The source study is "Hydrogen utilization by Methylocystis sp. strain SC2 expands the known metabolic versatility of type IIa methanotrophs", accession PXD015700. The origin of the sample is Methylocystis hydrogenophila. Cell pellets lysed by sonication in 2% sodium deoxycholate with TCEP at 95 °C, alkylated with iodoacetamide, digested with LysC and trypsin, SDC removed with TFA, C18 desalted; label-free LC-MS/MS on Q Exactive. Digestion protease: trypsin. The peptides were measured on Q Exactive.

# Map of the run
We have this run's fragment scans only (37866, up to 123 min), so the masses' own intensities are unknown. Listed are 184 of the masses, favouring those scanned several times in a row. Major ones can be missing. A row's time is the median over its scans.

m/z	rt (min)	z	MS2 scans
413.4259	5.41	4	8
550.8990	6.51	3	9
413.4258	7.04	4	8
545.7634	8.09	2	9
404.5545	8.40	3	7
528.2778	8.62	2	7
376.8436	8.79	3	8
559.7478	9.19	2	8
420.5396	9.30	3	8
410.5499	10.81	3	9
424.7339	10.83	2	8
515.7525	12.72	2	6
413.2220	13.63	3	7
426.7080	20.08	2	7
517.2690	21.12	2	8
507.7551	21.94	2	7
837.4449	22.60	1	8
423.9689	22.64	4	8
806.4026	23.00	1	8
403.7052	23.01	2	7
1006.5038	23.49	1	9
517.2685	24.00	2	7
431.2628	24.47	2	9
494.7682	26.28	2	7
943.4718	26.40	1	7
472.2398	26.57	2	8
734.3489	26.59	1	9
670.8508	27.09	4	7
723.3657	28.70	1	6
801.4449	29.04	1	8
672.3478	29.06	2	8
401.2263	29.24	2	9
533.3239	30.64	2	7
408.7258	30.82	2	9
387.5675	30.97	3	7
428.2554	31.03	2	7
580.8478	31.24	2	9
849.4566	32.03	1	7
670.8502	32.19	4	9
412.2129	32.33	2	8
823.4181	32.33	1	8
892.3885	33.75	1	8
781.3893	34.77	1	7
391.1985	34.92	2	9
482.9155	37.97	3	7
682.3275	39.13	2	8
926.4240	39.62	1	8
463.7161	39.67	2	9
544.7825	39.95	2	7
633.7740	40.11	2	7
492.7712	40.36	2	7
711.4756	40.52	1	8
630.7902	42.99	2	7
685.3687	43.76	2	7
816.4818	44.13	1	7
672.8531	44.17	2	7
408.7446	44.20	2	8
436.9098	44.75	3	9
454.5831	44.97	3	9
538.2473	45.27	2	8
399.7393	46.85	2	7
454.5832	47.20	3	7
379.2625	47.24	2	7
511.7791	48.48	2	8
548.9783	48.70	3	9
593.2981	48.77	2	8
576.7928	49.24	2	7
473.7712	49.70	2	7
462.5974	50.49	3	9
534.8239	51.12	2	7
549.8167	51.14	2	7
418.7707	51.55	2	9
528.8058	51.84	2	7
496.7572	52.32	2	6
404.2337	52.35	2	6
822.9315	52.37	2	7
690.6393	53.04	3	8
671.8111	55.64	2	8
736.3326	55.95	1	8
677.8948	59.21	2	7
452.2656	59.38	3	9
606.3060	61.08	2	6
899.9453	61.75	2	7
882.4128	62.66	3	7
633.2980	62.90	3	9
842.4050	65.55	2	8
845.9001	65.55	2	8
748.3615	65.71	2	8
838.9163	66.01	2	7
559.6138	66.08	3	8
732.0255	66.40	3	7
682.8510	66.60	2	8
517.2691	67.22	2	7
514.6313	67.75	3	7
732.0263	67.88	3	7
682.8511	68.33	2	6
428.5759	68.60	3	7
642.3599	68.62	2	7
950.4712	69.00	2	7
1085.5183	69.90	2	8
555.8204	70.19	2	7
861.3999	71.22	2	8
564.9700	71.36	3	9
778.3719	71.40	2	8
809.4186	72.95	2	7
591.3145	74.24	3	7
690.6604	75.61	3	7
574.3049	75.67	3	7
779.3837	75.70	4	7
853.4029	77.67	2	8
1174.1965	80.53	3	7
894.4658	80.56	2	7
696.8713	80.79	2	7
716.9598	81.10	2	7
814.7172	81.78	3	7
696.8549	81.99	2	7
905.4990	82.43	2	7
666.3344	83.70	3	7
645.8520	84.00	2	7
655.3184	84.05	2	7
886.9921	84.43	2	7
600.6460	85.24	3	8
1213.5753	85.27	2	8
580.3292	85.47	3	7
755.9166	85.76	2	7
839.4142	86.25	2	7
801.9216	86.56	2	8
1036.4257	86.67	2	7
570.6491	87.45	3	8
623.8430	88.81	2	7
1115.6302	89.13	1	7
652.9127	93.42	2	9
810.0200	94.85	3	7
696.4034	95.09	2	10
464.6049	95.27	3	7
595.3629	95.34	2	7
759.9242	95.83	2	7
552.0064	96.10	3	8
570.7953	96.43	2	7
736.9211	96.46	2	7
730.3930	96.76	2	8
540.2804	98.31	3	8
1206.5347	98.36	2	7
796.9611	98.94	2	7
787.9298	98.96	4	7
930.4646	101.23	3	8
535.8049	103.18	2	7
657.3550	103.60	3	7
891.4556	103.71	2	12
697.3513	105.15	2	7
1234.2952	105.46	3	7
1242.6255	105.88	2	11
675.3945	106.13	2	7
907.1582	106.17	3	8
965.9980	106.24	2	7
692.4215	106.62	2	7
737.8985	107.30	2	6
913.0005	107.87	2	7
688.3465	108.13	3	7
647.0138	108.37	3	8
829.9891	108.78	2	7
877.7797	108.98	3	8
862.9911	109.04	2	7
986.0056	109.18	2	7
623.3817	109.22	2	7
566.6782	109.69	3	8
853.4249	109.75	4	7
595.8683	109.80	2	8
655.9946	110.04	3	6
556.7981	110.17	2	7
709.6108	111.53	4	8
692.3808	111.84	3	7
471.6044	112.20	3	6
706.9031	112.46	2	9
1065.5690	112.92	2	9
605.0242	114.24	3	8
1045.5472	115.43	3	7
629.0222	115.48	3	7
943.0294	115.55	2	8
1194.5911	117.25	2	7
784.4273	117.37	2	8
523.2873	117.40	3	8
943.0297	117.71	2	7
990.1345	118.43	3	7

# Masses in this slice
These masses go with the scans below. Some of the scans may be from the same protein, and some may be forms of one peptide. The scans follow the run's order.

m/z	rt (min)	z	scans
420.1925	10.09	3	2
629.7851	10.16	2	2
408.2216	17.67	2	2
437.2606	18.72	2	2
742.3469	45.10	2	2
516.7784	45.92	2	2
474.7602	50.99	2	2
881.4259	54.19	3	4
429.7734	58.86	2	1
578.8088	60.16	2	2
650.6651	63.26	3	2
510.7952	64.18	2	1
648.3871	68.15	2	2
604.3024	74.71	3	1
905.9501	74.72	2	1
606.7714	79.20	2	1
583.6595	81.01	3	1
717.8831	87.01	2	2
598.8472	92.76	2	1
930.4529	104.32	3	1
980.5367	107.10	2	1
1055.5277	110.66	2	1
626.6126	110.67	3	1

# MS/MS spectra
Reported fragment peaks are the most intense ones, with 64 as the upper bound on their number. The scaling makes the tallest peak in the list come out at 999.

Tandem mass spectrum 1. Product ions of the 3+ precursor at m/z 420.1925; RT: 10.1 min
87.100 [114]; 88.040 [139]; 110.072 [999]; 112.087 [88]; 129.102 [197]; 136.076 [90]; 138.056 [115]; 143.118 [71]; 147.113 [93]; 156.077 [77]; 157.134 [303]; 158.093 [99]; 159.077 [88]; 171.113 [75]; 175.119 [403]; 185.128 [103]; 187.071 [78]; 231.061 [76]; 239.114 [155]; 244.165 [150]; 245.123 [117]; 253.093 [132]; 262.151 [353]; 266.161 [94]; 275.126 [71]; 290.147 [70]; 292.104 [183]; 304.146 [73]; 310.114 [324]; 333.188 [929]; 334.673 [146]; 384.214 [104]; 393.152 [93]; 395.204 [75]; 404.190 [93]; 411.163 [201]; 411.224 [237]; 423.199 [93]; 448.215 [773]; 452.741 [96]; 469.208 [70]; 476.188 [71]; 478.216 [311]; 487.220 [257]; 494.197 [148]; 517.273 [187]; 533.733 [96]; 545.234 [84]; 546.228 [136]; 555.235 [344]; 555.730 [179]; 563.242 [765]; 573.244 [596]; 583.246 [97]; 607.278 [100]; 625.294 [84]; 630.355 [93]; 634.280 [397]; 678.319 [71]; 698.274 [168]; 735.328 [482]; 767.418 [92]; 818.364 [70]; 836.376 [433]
Leading candidate: LGDHTTADDASR
P(correct): 0.99
Close rivals: none
Protein: Pyruvate dehydrogenase E1 component subunit alpha (pdhA, A0ABX6EJS4, Methylocystis rosea)
Fragment ions: 88.040 (imm. D), 110.072 (imm. H), 112.087 (imm. R-NH3), 143.118 (a2), 158.093 (y1-NH3), 159.077 (internal-AS), 171.113 (b2), 175.119 (y1), 187.071 (internal-AD), 231.061 (internal-DD), 239.114 (internal-HT), 245.123 (y2-NH3), 253.093 (internal-DH), 262.151 (y2), 304.146 (b6-H2O++), 310.114 (internal-GDH), 333.188 (y3), 395.204 (a4), 411.163 (internal-GDHT), 423.199 (b4), 448.215 (y4), 478.216 (y9-H2O++), 487.220 (y9++), 545.234 (y5-H2O), 563.242 (y5), 573.244 (y11++), 607.278 (b6-H2O), 625.294 (b6), 634.280 (y6), 678.319 (b7-H2O), 735.328 (y7), 818.364 (y8-H2O), 836.376 (y8)
Probable co-eluting peptide: AM[Oxidation]HHHILNDR [z=3] - 290.147 (y2), 404.190 (y3), 517.273 (y4), 630.355 (y5), 767.418 (y6)

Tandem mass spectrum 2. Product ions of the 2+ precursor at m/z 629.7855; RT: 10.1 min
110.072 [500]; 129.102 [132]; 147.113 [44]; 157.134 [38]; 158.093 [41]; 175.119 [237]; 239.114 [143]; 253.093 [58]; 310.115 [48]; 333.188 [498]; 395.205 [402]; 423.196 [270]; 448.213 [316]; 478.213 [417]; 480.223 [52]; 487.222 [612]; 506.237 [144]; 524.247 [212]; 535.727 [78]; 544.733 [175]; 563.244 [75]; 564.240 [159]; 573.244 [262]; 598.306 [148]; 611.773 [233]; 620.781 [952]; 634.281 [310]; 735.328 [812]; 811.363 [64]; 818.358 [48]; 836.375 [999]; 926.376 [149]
The same neutral mass as scan 1, at another charge and at about the same time. Recurring here: that scan's y3, y4, y5, y6, y7, y8, y9++ and y11++.
Leading candidate: LGDHTTADDASR
P(correct): 0.99
Close rivals: none
Protein: Pyruvate dehydrogenase E1 component subunit alpha (pdhA, A0ABX6EJS4, Methylocystis rosea)
Fragment ions: 110.072 (imm. H), 158.093 (y1-NH3), 175.119 (y1), 239.114 (internal-HT), 253.093 (internal-DH), 310.115 (internal-GDH), 333.188 (y3), 395.205 (a4), 423.196 (b4), 448.213 (y4), 478.213 (y9-H2O++), 487.222 (y9++), 506.237 (b5-H2O), 524.247 (b5), 535.727 (y10-H2O++), 544.733 (y10++), 563.244 (y5), 564.240 (y11-H2O++), 573.244 (y11++), 620.781 (precursor-H2O++), 634.281 (y6), 735.328 (y7), 811.363 (b8), 818.358 (y8-H2O), 836.375 (y8), 926.376 (b9)

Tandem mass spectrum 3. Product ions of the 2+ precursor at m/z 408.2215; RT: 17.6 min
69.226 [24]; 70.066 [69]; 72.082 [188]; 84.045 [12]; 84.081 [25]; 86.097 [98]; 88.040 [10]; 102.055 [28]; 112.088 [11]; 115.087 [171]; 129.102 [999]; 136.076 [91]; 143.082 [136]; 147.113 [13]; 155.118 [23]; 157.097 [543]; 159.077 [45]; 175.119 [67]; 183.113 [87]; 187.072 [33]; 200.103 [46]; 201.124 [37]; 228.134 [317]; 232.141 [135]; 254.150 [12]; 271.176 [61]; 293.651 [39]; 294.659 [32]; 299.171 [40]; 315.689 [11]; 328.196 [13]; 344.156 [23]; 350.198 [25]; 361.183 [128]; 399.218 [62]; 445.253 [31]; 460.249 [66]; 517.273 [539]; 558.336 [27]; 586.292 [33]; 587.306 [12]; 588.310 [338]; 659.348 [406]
Leading candidate: GVAAGVEGR
P(correct): 0.99
Close rivals: none
Protein: Pyruvate dehydrogenase E1 component subunit alpha (pdhA, A0ABX6EJS4, Methylocystis rosea)
Fragment ions: 72.082 (imm. V), 84.045 (imm. E-H2O), 102.055 (imm. E), 112.088 (imm. R-NH3), 115.087 (internal-AA-CO), 129.102 (a2), 143.082 (internal-AA), 157.097 (b2), 159.077 (internal-EG-CO), 175.119 (y1), 187.072 (internal-EG), 200.103 (internal-AAG), 228.134 (b3), 232.141 (y2), 271.176 (a4), 294.659 (y6++), 299.171 (b4), 344.156 (y3-NH3), 361.183 (y3), 399.218 (precursor-H2O++), 460.249 (y4), 517.273 (y5), 588.310 (y6), 659.348 (y7)

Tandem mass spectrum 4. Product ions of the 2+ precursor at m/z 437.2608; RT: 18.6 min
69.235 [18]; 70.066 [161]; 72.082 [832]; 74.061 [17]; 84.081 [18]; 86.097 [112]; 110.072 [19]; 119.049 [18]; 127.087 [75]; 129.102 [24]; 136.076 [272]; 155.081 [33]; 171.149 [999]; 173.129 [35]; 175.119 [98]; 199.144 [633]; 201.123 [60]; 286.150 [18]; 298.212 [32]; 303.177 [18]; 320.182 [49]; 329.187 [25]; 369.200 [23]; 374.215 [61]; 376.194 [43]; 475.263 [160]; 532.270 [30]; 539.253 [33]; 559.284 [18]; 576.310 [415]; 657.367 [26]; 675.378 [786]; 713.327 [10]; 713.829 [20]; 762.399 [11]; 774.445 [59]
Leading candidate: VVVTTAQR
P(correct): 0.99
Close rivals: none
Protein: Endo-1,3-beta-glucanase btgC (EHO51_10735, A0A3G8M5M9, Methylocystis rosea)
Fragment ions: 72.082 (imm. V), 74.061 (imm. T), 171.149 (a2), 173.129 (internal-VT-CO), 175.119 (y1), 199.144 (b2), 201.123 (internal-VT), 286.150 (y2-NH3), 298.212 (b3), 303.177 (y2), 329.187 (y6-H2O++), 374.215 (y3), 475.263 (y4), 559.284 (y5-NH3), 576.310 (y5), 657.367 (y6-H2O), 675.378 (y6), 774.445 (y7)

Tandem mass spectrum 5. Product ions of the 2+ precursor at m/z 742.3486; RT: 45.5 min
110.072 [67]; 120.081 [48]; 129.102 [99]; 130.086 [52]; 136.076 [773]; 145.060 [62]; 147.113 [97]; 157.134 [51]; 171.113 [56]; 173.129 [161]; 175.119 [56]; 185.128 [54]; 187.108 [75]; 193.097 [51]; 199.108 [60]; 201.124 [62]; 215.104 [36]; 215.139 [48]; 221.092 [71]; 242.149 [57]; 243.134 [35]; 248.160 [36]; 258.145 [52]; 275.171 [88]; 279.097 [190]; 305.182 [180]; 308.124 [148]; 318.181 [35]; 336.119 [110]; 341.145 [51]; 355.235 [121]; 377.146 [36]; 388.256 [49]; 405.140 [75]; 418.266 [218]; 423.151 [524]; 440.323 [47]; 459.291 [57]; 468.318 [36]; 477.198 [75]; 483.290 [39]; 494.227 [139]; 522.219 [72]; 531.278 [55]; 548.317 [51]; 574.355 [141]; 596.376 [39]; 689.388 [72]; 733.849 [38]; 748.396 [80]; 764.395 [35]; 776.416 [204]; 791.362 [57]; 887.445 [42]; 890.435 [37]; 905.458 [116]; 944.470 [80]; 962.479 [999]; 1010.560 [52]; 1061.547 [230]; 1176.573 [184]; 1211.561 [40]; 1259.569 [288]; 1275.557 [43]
Leading candidate: unassigned

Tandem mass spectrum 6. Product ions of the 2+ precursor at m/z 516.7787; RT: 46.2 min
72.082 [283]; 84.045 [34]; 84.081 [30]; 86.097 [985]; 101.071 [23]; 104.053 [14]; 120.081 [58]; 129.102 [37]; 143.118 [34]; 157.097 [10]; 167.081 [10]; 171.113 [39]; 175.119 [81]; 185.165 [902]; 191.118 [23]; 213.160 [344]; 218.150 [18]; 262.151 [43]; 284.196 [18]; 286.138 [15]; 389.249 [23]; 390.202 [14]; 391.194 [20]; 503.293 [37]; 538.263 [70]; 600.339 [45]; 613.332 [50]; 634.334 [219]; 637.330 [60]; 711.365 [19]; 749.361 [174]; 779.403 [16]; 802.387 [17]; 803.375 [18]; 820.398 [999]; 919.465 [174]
Leading candidate: IVADMNTLR
P(correct): 0.99
Close rivals: none
Protein: Endo-1,3-beta-glucanase btgC (EHO51_10735, A0A3G8M5M9, Methylocystis rosea)
Fragment ions: 72.082 (imm. V), 86.097 (imm. L/I), 104.053 (imm. M), 143.118 (internal-VA-CO), 171.113 (internal-VA), 175.119 (y1), 185.165 (a2), 213.160 (b2), 284.196 (b3), 286.138 (internal-VAD), 389.249 (y3), 503.293 (y4), 634.334 (y5), 749.361 (y6), 802.387 (y7-H2O), 803.375 (y7-NH3), 820.398 (y7), 919.465 (y8)

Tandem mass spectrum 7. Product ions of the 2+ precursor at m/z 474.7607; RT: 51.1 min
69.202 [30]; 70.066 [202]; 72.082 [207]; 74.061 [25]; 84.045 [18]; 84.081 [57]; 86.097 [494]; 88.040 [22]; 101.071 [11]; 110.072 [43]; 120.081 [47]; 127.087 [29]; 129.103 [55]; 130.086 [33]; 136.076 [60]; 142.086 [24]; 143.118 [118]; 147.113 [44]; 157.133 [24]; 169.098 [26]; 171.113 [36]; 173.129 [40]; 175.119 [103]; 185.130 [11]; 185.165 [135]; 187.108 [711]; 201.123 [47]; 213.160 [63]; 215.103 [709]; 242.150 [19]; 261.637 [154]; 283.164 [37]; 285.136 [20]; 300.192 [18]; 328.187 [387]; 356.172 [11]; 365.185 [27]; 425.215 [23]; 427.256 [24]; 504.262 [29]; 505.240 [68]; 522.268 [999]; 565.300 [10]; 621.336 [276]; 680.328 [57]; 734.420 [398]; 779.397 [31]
Leading candidate: DVLVPSYR
P(correct): 0.98
Close rivals: none
Protein: Pyruvate dehydrogenase E1 component subunit alpha (pdhA, A0ABX6EJS4, Methylocystis rosea)
Fragment ions: 70.066 (imm. P), 72.082 (imm. V), 86.097 (imm. L/I), 88.040 (a1), 136.076 (imm. Y), 175.119 (y1), 185.165 (internal-VL-CO), 187.108 (a2), 213.160 (internal-VL), 215.103 (b2), 261.637 (y4++), 300.192 (a3), 328.187 (b3), 425.215 (y3), 427.256 (b4), 504.262 (y4-H2O), 505.240 (y4-NH3), 522.268 (y4), 621.336 (y5), 734.420 (y6)

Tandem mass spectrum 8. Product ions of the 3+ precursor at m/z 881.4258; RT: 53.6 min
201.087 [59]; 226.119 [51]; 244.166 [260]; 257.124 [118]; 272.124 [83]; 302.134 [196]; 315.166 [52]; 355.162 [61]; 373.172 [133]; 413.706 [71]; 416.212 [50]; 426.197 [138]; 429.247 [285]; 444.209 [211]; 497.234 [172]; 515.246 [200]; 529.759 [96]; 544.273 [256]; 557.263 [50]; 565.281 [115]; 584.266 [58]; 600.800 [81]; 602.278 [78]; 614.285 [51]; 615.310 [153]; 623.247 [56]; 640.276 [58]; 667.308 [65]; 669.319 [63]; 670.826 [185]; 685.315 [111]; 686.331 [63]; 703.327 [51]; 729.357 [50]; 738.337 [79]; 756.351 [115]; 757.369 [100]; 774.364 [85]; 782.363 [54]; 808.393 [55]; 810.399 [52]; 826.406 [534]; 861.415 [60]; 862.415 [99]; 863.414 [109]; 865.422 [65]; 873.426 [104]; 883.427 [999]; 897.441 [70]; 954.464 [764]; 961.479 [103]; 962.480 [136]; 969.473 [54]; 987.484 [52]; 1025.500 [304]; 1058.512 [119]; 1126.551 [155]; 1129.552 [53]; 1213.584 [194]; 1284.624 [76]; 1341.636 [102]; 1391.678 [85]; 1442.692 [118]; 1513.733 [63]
Leading candidate: unknown

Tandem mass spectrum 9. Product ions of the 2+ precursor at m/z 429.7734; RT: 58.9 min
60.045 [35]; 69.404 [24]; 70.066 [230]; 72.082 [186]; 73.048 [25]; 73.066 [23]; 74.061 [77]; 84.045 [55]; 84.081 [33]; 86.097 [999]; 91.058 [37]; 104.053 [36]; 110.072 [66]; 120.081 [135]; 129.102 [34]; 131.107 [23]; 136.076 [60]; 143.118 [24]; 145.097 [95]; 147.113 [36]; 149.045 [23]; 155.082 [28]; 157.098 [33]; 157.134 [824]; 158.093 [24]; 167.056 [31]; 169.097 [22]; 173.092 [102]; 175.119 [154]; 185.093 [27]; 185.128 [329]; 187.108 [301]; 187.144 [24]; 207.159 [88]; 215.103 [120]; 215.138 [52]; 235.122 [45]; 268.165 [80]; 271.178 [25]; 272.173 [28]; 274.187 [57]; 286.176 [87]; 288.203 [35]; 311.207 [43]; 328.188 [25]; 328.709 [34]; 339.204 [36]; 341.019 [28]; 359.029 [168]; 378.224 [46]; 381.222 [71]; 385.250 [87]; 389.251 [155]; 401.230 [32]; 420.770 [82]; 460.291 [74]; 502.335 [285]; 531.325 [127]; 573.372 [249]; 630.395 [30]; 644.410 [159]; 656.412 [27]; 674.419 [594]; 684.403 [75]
Leading candidate: ALTALTLR
P(correct): 0.99
Close rivals: none
Protein: SDR family oxidoreductase (F7D13_06555, A0ABX6EH17, Methylocystis rosea)
Fragment ions: 74.061 (imm. T), 86.097 (imm. L/I), 145.097 (internal-TA-CO), 155.082 (internal-TA-H2O), 157.134 (a2), 158.093 (y1-NH3), 173.092 (internal-TA), 175.119 (y1), 185.128 (b2), 187.144 (internal-LT-CO), 215.138 (internal-LT), 268.165 (b3-H2O), 271.178 (y2-NH3), 286.176 (b3), 288.203 (y2), 328.709 (y6-H2O++), 339.204 (b4-H2O), 385.250 (y7-H2O++), 389.251 (y3), 420.770 (precursor-H2O++), 502.335 (y4), 573.372 (y5), 656.412 (y6-H2O), 674.419 (y6)
Probable co-eluting peptide: DVLATLAR [z=2] - 215.103 (b2), 328.188 (b3), 460.291 (y4), 531.325 (y5), 644.410 (y6)

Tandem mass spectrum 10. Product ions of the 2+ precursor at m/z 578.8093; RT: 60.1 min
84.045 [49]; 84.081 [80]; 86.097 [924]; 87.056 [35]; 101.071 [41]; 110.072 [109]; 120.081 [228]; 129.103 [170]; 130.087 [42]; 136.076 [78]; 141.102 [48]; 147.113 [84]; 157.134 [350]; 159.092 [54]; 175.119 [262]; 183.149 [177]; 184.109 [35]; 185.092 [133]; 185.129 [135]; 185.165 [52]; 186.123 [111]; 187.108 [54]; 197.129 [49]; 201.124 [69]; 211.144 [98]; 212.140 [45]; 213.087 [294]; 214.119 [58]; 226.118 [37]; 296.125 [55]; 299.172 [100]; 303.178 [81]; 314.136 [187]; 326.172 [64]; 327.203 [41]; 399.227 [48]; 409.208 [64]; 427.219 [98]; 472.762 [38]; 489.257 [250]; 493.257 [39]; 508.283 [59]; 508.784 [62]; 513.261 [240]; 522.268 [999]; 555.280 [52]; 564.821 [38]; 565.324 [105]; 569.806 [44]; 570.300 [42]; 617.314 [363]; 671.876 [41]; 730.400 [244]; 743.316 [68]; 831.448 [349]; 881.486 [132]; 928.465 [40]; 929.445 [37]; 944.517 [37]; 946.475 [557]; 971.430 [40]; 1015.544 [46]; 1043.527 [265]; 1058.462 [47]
Leading candidate: LPDTLQWQR
P(correct): 0.99
Close rivals: none
Protein: a variant or close relative of Pyruvate dehydrogenase E1 component subunit alpha (pdhA, A0ABX6EJS4, Methylocystis rosea)
Fragment ions: 84.045 (imm. Q-NH3), 86.097 (imm. L/I), 101.071 (imm. Q), 159.092 (imm. W), 175.119 (y1), 183.149 (a2), 185.092 (internal-PD-CO), 211.144 (b2), 213.087 (internal-PD), 296.125 (internal-PDT-H2O), 303.178 (y2), 314.136 (internal-PDT), 326.172 (b3), 399.227 (a4), 409.208 (b4-H2O), 427.219 (b4), 489.257 (y3), 513.261 (y8-H2O++), 522.268 (y8++), 555.280 (internal-PDTLQ), 569.806 (precursor-H2O++), 570.300 (precursor-NH3++), 617.314 (y4), 730.400 (y5), 831.448 (y6), 928.465 (y7-H2O), 929.445 (y7-NH3), 946.475 (y7), 1043.527 (y8)

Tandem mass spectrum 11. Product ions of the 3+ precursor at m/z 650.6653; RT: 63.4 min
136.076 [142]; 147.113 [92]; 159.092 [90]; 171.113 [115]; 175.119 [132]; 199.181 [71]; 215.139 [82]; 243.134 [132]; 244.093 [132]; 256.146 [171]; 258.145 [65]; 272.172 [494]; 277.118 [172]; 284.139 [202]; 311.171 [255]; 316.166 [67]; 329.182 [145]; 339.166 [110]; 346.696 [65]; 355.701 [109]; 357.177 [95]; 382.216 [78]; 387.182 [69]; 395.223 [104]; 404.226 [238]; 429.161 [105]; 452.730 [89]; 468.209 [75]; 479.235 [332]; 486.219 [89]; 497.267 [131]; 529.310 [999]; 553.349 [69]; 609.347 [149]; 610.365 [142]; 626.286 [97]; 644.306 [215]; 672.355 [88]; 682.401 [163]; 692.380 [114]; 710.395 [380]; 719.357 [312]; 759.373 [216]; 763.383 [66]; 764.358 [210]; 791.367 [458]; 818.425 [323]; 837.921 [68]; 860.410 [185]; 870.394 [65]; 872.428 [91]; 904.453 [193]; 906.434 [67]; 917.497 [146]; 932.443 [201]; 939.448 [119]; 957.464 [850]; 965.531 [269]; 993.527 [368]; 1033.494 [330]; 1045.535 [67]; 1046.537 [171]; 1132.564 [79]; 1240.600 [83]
Leading candidate: GRPGIQTPWPTDDPGLSR
P(correct): 0.90
Close rivals: none
Protein: Lytic murein transglycosylase (F7D13_13310, A0ABX6ELF0, Methylocystis rosea)
Fragment ions: 159.092 (imm. W), 171.113 (internal-GI), 175.119 (y1), 256.146 (internal-PW-CO), 258.145 (internal-GLS), 284.139 (internal-PW), 346.696 (b7-H2O++), 355.701 (b7++), 395.223 (b8-H2O++), 404.226 (b8++), 429.161 (internal-PTDD), 479.235 (y9++), 497.267 (b9++), 529.310 (y5), 609.347 (b6), 682.401 (a7), 692.380 (b7-H2O), 710.395 (b7), 860.410 (y8), 939.448 (y9-H2O), 957.464 (y9), 965.531 (a9), 993.527 (b9), 1240.600 (y11)

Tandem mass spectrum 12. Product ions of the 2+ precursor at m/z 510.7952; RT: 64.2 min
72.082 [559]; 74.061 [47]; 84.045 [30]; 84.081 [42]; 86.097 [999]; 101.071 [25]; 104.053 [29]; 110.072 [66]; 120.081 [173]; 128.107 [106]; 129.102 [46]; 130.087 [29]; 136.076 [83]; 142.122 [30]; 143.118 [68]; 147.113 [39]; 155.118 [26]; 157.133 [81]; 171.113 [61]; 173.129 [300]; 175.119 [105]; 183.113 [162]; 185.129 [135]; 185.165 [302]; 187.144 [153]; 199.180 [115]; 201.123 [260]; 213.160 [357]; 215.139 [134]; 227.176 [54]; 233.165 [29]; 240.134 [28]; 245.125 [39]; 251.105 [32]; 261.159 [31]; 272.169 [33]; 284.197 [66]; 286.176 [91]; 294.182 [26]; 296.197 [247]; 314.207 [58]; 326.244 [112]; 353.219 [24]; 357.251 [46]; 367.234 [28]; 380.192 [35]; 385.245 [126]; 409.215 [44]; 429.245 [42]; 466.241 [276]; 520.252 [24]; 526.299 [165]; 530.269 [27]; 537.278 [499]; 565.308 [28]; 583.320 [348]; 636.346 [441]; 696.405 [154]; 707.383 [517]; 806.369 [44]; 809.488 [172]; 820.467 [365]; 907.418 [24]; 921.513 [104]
Leading candidate: VTLAVAGFSR
P(correct): 0.99
Close rivals: none
Protein: Hsp20 family protein (F7D13_15550, A0ABX6EN77, Methylocystis rosea)
Fragment ions: 72.082 (imm. V), 74.061 (imm. T), 86.097 (imm. L/I), 120.081 (imm. F), 143.118 (internal-AV-CO), 157.133 (internal-LA-CO), 171.113 (internal-AV), 173.129 (a2), 175.119 (y1), 183.113 (b2-H2O), 185.129 (internal-LA), 187.144 (internal-TL-CO), 201.123 (b2), 215.139 (internal-TL), 245.125 (y2-NH3), 284.197 (internal-LAV), 286.176 (internal-TLA), 296.197 (b3-H2O), 314.207 (b3), 357.251 (a4), 367.234 (b4-H2O), 385.245 (b4), 409.215 (y3), 466.241 (y4), 520.252 (y5-NH3), 537.278 (y5), 636.346 (y6), 707.383 (y7), 820.467 (y8), 921.513 (y9)
Probable co-eluting peptide: LVLLGPPGAGK [z=2] - 147.113 (y1), 213.160 (b2), 326.244 (b3), 429.245 (y5), 526.299 (y6), 583.320 (y7), 696.405 (y8), 809.488 (y9)

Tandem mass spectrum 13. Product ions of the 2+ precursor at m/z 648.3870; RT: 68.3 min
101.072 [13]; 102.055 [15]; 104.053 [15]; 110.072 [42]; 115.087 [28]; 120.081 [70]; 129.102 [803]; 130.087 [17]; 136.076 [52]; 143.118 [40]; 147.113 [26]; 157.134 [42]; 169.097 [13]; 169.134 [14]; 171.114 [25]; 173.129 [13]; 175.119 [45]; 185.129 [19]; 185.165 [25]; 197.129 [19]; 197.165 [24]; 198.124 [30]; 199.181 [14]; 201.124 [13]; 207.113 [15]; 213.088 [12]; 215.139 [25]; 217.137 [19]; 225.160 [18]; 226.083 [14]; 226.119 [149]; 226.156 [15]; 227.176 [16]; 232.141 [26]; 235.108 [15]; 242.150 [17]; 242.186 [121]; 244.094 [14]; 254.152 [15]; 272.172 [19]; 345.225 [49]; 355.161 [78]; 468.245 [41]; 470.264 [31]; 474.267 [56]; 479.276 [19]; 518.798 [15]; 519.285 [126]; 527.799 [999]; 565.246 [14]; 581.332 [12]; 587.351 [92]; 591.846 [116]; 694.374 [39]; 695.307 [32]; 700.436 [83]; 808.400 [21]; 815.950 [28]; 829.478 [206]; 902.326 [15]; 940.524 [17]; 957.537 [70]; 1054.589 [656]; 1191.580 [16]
Leading candidate: not identified

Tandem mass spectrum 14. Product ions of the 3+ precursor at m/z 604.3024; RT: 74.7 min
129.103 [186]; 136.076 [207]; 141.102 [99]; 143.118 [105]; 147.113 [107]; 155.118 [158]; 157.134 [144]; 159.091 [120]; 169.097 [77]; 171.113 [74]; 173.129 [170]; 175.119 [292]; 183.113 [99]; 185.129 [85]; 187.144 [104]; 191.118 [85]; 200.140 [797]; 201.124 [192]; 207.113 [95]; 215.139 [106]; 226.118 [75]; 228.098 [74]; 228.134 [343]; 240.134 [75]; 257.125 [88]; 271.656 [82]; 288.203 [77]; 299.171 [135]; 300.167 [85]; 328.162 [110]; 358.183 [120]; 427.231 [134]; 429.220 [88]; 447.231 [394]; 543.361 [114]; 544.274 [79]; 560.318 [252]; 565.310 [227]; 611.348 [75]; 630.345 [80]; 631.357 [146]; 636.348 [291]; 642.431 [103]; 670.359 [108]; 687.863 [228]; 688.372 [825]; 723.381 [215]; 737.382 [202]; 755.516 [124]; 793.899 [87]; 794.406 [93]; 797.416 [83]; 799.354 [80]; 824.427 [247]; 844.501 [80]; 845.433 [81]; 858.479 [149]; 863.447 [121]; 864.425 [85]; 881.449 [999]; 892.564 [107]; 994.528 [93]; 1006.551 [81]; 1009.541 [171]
Leading candidate: NIASSAADSLGSTANYLR
P(correct): 0.99
Close rivals: none
Protein: a variant or close relative of Lytic murein transglycosylase (F7D13_13310, A0ABX6ELF0, Methylocystis rosea)
Fragment ions: 136.076 (imm. Y), 175.119 (y1), 200.140 (a2), 228.134 (b2), 288.203 (y2), 299.171 (b3), 544.274 (b6), 565.310 (y4), 636.348 (y5), 799.354 (b9-H2O), 824.427 (y7), 864.425 (y8-NH3), 881.449 (y8), 994.528 (y9)
Probable co-eluting peptide: AAGGAVIGGLGGAGIGALASGGR [z=3] - 257.125 (b4), 328.162 (b5), 427.231 (b6), 447.231 (y5), 560.318 (y6), 631.357 (y7), 688.372 (y8), 858.479 (y10), 1009.541 (b14)

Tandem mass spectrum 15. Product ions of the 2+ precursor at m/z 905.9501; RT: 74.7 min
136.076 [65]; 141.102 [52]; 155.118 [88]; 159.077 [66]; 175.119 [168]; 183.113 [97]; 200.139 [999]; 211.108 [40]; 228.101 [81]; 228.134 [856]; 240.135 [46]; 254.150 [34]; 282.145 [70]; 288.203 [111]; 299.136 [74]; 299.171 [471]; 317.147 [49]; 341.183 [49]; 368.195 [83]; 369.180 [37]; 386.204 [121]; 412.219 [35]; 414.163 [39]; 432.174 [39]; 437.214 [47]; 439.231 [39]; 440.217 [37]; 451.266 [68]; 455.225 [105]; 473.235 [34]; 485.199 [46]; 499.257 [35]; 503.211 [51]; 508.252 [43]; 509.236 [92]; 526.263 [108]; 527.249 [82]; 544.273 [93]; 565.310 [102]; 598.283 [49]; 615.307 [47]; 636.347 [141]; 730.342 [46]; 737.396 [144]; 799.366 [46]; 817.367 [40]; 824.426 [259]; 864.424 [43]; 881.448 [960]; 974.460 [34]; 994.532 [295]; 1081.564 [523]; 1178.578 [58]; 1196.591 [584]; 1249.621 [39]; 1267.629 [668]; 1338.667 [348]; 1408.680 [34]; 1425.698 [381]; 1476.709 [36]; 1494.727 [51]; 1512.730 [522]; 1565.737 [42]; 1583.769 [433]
The same neutral mass as scan 14, in a different charge state and at about the same time. The peaks in common include scan 14's b6, y1, y2, y4, y5, y7, y8 and y9.
Leading candidate: NIASSAADSLGSTANYLR
P(correct): 0.99
Close rivals: none
Protein: a variant or close relative of Lytic murein transglycosylase (F7D13_13310, A0ABX6ELF0, Methylocystis rosea)
Fragment ions: 136.076 (imm. Y), 159.077 (internal-AS), 175.119 (y1), 200.139 (a2), 211.108 (b2-NH3), 228.134 (b2), 282.145 (b3-NH3), 288.203 (y2), 299.171 (b3), 317.147 (internal-ASSA), 368.195 (b4-H2O), 369.180 (b4-NH3), 386.204 (b4), 451.266 (y3), 455.225 (b5-H2O), 473.235 (b5), 526.263 (b6-H2O), 527.249 (b6-NH3), 544.273 (b6), 565.310 (y4), 598.283 (b7-NH3), 615.307 (b7), 636.347 (y5), 730.342 (b8), 737.396 (y6), 799.366 (b9-H2O), 817.367 (b9), 824.426 (y7), 864.424 (y8-NH3), 881.448 (y8), 994.532 (y9), 1081.564 (y10), 1178.578 (y11-H2O), 1196.591 (y11), 1249.621 (y12-H2O), 1267.629 (y12), 1338.667 (y13), 1408.680 (y14-NH3), 1425.698 (y14), 1494.727 (y15-H2O), 1512.730 (y15), 1583.769 (y16)

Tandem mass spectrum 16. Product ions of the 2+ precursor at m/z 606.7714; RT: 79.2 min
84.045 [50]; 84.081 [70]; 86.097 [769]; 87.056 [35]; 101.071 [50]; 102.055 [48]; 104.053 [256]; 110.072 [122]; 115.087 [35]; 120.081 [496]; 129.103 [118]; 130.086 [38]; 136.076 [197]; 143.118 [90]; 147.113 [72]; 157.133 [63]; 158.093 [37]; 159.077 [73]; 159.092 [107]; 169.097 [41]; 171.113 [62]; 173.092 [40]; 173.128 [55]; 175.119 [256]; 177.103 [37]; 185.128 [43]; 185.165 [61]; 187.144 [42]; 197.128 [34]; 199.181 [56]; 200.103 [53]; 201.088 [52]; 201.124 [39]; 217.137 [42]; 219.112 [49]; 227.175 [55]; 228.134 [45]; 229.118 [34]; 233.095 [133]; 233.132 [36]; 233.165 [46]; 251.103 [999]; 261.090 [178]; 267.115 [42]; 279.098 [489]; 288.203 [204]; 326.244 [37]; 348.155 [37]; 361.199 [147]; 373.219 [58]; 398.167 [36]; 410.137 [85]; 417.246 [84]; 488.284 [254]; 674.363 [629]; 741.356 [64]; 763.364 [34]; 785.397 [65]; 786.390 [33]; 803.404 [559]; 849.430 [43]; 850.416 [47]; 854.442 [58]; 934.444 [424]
Leading candidate: DYMEWAELR
P(correct): 0.99
Close rivals: none
Protein: N-acetyltransferase (EHO51_02960, A0A3G8M1E3, Methylocystis rosea)
Fragment ions: 84.045 (imm. E-H2O), 86.097 (imm. L/I), 102.055 (imm. E), 104.053 (imm. M), 136.076 (imm. Y), 158.093 (y1-NH3), 159.092 (imm. W), 173.092 (internal-AE-CO), 175.119 (y1), 201.088 (internal-AE), 251.103 (a2), 261.090 (b2-H2O), 279.098 (b2), 288.203 (y2), 410.137 (b3), 417.246 (y3), 488.284 (y4), 674.363 (y5), 785.397 (y6-H2O), 803.404 (y6), 934.444 (y7)

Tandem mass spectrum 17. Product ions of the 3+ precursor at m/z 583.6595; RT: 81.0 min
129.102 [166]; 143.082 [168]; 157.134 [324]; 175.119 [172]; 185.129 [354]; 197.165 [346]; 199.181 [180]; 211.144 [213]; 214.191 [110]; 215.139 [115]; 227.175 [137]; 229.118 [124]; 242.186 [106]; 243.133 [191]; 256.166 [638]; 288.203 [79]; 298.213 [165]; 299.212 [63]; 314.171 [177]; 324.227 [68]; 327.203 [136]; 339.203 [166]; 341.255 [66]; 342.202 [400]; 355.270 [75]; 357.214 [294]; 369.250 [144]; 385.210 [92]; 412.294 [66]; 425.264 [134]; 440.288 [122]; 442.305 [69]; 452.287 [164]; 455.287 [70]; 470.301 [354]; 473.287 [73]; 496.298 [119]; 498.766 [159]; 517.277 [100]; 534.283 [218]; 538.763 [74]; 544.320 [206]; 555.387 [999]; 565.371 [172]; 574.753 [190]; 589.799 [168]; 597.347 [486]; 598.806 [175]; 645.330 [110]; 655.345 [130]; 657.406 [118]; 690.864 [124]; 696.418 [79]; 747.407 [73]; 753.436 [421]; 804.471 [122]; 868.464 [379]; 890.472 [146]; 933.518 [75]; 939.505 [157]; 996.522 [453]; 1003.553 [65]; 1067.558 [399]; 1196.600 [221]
Leading candidate: AALLAIEAGADGVTAHLR
P(correct): 0.99
Close rivals: none
Protein: Pyridoxine 5'-phosphate synthase (pdxJ, A0ABX6EJL5, Methylocystis rosea)
Fragment ions: 143.082 (b2), 157.134 (internal-AL-CO), 175.119 (y1), 185.129 (internal-AL), 199.181 (internal-LL-CO), 215.139 (internal-IE-CO), 227.175 (internal-LL), 243.133 (internal-IE), 256.166 (b3), 288.203 (y2), 298.213 (internal-ALL), 314.171 (internal-AIE), 341.255 (a4), 369.250 (b4), 385.210 (internal-AIEA), 412.294 (a5), 425.264 (y3), 440.288 (b5), 496.298 (y4), 498.766 (y10++), 534.283 (y11++), 589.799 (y12-H2O++), 597.347 (y5), 598.806 (y12++), 655.345 (y13++), 690.864 (y14++), 696.418 (y6), 747.407 (y15++), 868.464 (y8), 939.505 (y9), 1067.558 (y11), 1196.600 (y12)
Probable co-eluting peptide: FSEFLAAIGGR [z=2] - 544.320 (y6), 657.406 (y7), 804.471 (y8), 933.518 (y9)

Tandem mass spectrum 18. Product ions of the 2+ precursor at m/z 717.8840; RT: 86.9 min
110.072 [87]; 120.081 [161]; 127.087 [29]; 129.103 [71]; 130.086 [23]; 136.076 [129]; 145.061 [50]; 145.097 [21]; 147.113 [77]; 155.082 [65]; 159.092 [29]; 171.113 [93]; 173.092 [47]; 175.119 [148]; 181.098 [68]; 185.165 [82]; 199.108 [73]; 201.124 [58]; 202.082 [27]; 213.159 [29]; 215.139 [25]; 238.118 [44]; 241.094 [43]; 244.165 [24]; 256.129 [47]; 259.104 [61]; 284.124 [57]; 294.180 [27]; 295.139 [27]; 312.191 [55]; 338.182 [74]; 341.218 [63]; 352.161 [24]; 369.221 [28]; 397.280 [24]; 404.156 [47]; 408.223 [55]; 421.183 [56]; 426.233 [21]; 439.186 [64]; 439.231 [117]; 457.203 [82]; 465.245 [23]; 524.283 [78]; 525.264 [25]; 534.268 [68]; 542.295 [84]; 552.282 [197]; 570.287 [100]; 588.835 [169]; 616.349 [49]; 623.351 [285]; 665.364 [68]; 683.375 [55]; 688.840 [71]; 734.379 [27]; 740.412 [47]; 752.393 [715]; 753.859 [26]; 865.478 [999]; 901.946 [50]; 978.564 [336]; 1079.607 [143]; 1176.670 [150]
Leading candidate: SGGGPTLIEALTYR
P(correct): 0.99
Close rivals: none
Protein: Pyruvate dehydrogenase E1 component subunit alpha (pdhA, A0ABX6EJS4, Methylocystis rosea)
Fragment ions: 127.087 (internal-GP-CO), 136.076 (imm. Y), 145.061 (b2), 155.082 (internal-GP), 171.113 (internal-PT-CO), 175.119 (y1), 181.098 (internal-PT-H2O), 199.108 (internal-PT), 202.082 (b3), 215.139 (internal-TL), 238.118 (internal-GPT-H2O), 241.094 (b4-H2O), 256.129 (internal-GPT), 259.104 (b4), 294.180 (internal-PTL-H2O), 312.191 (internal-PTL), 338.182 (y2), 439.231 (y3), 457.203 (b6), 542.295 (a7), 552.282 (b7-H2O), 570.287 (b7), 588.835 (y10++), 623.351 (y5), 665.364 (b8-H2O), 683.375 (b8), 734.379 (y6-H2O), 752.393 (y6), 865.478 (y7), 978.564 (y8), 1079.607 (y9), 1176.670 (y10)

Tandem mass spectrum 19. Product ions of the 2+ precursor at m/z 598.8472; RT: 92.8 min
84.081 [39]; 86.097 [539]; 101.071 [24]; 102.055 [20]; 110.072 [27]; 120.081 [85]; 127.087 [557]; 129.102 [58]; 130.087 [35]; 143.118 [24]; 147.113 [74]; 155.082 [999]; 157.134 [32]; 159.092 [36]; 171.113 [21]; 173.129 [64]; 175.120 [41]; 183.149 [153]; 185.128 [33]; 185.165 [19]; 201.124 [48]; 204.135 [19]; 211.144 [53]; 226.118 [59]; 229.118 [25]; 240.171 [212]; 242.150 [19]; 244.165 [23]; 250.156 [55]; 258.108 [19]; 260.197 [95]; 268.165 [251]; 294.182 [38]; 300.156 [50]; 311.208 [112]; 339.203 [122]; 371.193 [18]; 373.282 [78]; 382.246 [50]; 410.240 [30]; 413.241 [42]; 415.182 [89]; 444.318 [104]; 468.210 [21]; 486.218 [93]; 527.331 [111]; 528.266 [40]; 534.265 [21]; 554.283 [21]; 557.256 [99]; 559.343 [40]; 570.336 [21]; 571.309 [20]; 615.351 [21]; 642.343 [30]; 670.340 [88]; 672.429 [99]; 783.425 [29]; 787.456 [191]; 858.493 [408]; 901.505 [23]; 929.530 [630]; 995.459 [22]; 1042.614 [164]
Leading candidate: GPIAADLDAILK
P(correct): 0.99
Close rivals: none
Protein: DUF2380 domain-containing protein (EHO51_02335, A0A3G8M3S8, Methylocystis rosea)
Fragment ions: 84.081 (imm. K-NH3), 86.097 (imm. L/I), 127.087 (a2), 129.102 (y1-H2O), 130.087 (y1-NH3), 147.113 (y1), 155.082 (b2), 157.134 (internal-IA-CO), 183.149 (internal-PI-CO), 185.128 (internal-IA), 201.124 (internal-DL-CO), 211.144 (internal-PI), 229.118 (internal-DL), 240.171 (a3), 250.156 (b3-H2O), 258.108 (internal-AAD), 260.197 (y2), 268.165 (b3), 300.156 (internal-ADL), 311.208 (a4), 339.203 (b4), 371.193 (internal-IAAD), 373.282 (y3), 382.246 (a5), 410.240 (b5), 413.241 (internal-LDAI), 415.182 (internal-ADLD), 444.318 (y4), 559.343 (y5), 570.336 (y11++), 672.429 (y6), 787.456 (y7), 858.493 (y8), 929.530 (y9), 1042.614 (y10)

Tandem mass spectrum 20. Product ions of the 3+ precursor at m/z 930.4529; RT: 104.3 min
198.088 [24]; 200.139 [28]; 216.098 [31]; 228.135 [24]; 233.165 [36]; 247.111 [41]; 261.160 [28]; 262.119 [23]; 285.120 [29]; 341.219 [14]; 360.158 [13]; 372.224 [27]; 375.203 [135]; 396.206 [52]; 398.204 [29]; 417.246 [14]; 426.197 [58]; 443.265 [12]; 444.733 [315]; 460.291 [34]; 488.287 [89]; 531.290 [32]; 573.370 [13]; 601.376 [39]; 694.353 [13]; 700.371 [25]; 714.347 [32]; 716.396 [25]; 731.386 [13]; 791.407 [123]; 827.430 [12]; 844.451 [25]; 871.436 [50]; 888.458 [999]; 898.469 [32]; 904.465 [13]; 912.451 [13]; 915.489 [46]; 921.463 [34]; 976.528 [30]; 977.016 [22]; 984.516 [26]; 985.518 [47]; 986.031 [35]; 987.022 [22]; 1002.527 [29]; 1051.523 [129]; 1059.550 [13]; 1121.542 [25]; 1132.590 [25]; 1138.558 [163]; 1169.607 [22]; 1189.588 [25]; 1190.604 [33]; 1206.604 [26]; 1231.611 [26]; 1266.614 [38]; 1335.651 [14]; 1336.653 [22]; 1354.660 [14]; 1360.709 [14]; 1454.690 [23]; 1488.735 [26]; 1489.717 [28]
Leading candidate: LFNLLDQASGFETSQSYPPYNIER
P(correct): 0.99
Close rivals: none
Protein: Hsp20 family protein (F7D13_15550, A0ABX6EN77, Methylocystis rosea)
Fragment ions: 198.088 (internal-SQ-H2O), 200.139 (internal-NL-CO), 216.098 (internal-SQ), 228.135 (internal-NL), 233.165 (a2), 261.160 (b2), 262.119 (internal-FN), 341.219 (internal-NLL), 375.203 (b3), 396.206 (y6++), 417.246 (y3), 444.733 (y7++), 460.291 (a4), 488.287 (b4), 531.290 (y4), 601.376 (b5), 694.353 (y5), 714.347 (internal-PPYNIE), 716.396 (b6), 791.407 (y6), 827.430 (b7-NH3), 844.451 (b7), 871.436 (y7-NH3), 888.458 (y7), 898.469 (b8-NH3), 915.489 (b8), 984.516 (b9-H2O), 1002.527 (b9), 1051.523 (y8), 1059.550 (b10), 1138.558 (y9), 1189.588 (b11-NH3), 1266.614 (y10), 1335.651 (b12), 1336.653 (b12 13C), 1454.690 (y12)

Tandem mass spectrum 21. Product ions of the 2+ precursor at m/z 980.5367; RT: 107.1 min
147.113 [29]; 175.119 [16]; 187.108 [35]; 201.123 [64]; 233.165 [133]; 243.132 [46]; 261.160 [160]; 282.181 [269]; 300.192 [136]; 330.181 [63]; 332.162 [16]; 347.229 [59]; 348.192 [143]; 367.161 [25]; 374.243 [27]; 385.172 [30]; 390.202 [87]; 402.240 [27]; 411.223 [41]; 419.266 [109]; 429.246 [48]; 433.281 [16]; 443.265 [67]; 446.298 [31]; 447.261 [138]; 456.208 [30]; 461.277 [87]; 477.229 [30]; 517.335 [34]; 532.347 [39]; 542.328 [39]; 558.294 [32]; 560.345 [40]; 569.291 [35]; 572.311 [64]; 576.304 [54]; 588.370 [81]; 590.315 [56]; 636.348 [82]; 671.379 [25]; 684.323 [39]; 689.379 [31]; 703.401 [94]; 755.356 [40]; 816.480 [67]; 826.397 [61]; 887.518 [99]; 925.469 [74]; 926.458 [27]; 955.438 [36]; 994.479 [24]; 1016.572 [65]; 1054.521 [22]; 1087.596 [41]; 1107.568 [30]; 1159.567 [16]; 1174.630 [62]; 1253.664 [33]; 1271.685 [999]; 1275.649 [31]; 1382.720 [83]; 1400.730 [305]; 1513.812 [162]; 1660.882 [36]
Leading candidate: no confident match

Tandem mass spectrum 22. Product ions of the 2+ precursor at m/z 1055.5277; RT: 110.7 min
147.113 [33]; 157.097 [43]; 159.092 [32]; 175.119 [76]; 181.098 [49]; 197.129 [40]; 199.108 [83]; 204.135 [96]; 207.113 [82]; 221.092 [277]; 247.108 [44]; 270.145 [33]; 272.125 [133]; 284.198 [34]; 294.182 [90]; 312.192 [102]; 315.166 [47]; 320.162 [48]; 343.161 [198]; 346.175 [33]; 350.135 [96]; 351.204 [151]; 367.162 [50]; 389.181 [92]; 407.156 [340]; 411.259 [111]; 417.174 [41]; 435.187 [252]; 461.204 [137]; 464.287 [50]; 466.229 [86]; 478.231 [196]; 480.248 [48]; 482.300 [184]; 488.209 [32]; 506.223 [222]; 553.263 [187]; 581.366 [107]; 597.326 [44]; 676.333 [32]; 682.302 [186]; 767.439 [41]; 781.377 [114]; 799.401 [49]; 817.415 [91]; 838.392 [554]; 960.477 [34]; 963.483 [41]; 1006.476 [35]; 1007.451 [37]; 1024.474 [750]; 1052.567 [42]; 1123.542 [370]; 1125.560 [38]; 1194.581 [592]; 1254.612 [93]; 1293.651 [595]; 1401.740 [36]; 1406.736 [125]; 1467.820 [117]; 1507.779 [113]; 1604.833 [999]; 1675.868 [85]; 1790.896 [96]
Leading candidate: YGVDAPTIVAVWGVESDFGK
P(correct): 0.99
Close rivals: none
Protein: Lytic murein transglycosylase (F7D13_13310, A0ABX6ELF0, Methylocystis rosea)
Fragment ions: 147.113 (y1), 157.097 (internal-GV), 159.092 (imm. W), 181.098 (internal-PT-H2O), 199.108 (internal-PT), 204.135 (y2), 221.092 (b2), 270.145 (internal-APT), 272.125 (internal-GVD), 284.198 (internal-IVA), 294.182 (internal-PTI-H2O), 312.192 (internal-PTI), 320.162 (b3), 343.161 (internal-GVDA), 350.135 (internal-SDF), 351.204 (y3), 407.156 (internal-SDFG), 411.259 (internal-PTIV), 417.174 (b4-H2O), 435.187 (b4), 466.229 (y4), 478.231 (a5), 482.300 (internal-PTIVA), 488.209 (b5-H2O), 506.223 (b5), 553.263 (y5), 581.366 (internal-PTIVAV), 682.302 (y6), 781.377 (y7), 799.401 (b8-H2O), 817.415 (b8), 838.392 (y8), 1007.451 (y9-NH3), 1024.474 (y9), 1123.542 (y10), 1194.581 (y11), 1293.651 (y12), 1406.736 (y13), 1507.779 (y14), 1604.833 (y15), 1675.868 (y16), 1790.896 (y17)

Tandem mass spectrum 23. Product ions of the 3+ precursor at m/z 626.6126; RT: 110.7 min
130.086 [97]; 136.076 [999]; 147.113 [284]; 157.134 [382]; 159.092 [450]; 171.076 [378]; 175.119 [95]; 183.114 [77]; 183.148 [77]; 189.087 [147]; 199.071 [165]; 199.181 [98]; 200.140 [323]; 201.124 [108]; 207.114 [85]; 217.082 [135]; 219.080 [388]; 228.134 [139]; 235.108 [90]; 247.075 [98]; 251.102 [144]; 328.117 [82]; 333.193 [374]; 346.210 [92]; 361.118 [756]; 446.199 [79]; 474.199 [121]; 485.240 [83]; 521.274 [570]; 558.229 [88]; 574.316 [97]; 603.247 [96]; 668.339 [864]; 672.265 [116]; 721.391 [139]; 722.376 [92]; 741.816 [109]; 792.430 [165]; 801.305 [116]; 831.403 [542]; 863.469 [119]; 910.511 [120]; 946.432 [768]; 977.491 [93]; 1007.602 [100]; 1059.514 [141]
Leading candidate: DMNIESEIDYFSTWK
P(correct): 0.99
Close rivals: none
Protein: Endo-1,3-beta-glucanase btgC (EHO51_10735, A0A3G8M5M9, Methylocystis rosea)
Fragment ions: 130.086 (y1-NH3), 136.076 (imm. Y), 147.113 (y1), 159.092 (imm. W), 171.076 (internal-ST-H2O), 189.087 (internal-ST), 199.071 (internal-ES-H2O), 200.140 (internal-NI-CO), 207.114 (internal-FS-CO), 217.082 (internal-ES), 219.080 (a2), 228.134 (internal-NI), 235.108 (internal-FS), 247.075 (b2), 333.193 (y2), 361.118 (b3), 474.199 (b4), 521.274 (y4), 603.247 (b5), 668.339 (y5), 672.265 (b6-H2O), 801.305 (b7-H2O), 831.403 (y6), 946.432 (y7), 1059.514 (y8)

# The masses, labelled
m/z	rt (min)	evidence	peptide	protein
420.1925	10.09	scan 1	LGDHTTADDASR	pdhA
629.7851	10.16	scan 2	LGDHTTADDASR	pdhA
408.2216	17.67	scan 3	GVAAGVEGR	pdhA
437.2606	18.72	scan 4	VVVTTAQR	Endo-1,3-beta-glucanase btgC (A0A3G8M5M9)
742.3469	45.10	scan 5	unassigned	-
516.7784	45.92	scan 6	IVADMNTLR	Endo-1,3-beta-glucanase btgC (A0A3G8M5M9)
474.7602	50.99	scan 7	DVLVPSYR	pdhA
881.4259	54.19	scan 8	unassigned	-
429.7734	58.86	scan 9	ALTALTLR	SDR family oxidoreductase (A0ABX6EH17)
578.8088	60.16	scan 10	LPDTLQWQR	a variant or close relative of pdhA
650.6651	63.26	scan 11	GRPGIQTPWPTDDPGLSR	Lytic murein transglycosylase (A0ABX6ELF0)
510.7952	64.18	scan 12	VTLAVAGFSR	Hsp20 family protein (A0ABX6EN77)
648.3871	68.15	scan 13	unassigned	-
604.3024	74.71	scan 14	NIASSAADSLGSTANYLR	a variant or close relative of Lytic murein transglycosylase (A0ABX6ELF0)
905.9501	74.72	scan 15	NIASSAADSLGSTANYLR	a variant or close relative of Lytic murein transglycosylase (A0ABX6ELF0)
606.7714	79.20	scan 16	DYMEWAELR	N-acetyltransferase (A0A3G8M1E3)
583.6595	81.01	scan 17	AALLAIEAGADGVTAHLR	pdxJ
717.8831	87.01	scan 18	SGGGPTLIEALTYR	pdhA
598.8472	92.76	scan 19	GPIAADLDAILK	DUF2380 domain-containing protein (A0A3G8M3S8)
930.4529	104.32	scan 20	LFNLLDQASGFETSQSYPPYNIER	Hsp20 family protein (A0ABX6EN77)
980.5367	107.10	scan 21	unassigned	-
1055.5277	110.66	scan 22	YGVDAPTIVAVWGVESDFGK	Lytic murein transglycosylase (A0ABX6ELF0)
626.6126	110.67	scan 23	DMNIESEIDYFSTWK	Endo-1,3-beta-glucanase btgC (A0A3G8M5M9)

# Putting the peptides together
- Scans 1, 2, 3, 7, 10 and 18: 5 peptides of Pyruvate dehydrogenase E1 component subunit alpha (pdhA, A0ABX6EJS4, Methylocystis rosea) or of its close relatives.
- Scans 4, 6 and 23: 3 peptides of Endo-1,3-beta-glucanase btgC (EHO51_10735, A0A3G8M5M9, Methylocystis rosea). These scans cover residues 153-161, 168-175 and 254-268 of its 318 residues.
- Scans 11, 14, 15 and 22: 3 peptides of Lytic murein transglycosylase (F7D13_13310, A0ABX6ELF0, Methylocystis rosea) or of its close relatives.
- Scans 12 and 20: 2 peptides of Hsp20 family protein (F7D13_15550, A0ABX6EN77, Methylocystis rosea). These scans cover residues 19-42 and 50-59 of its 154 residues.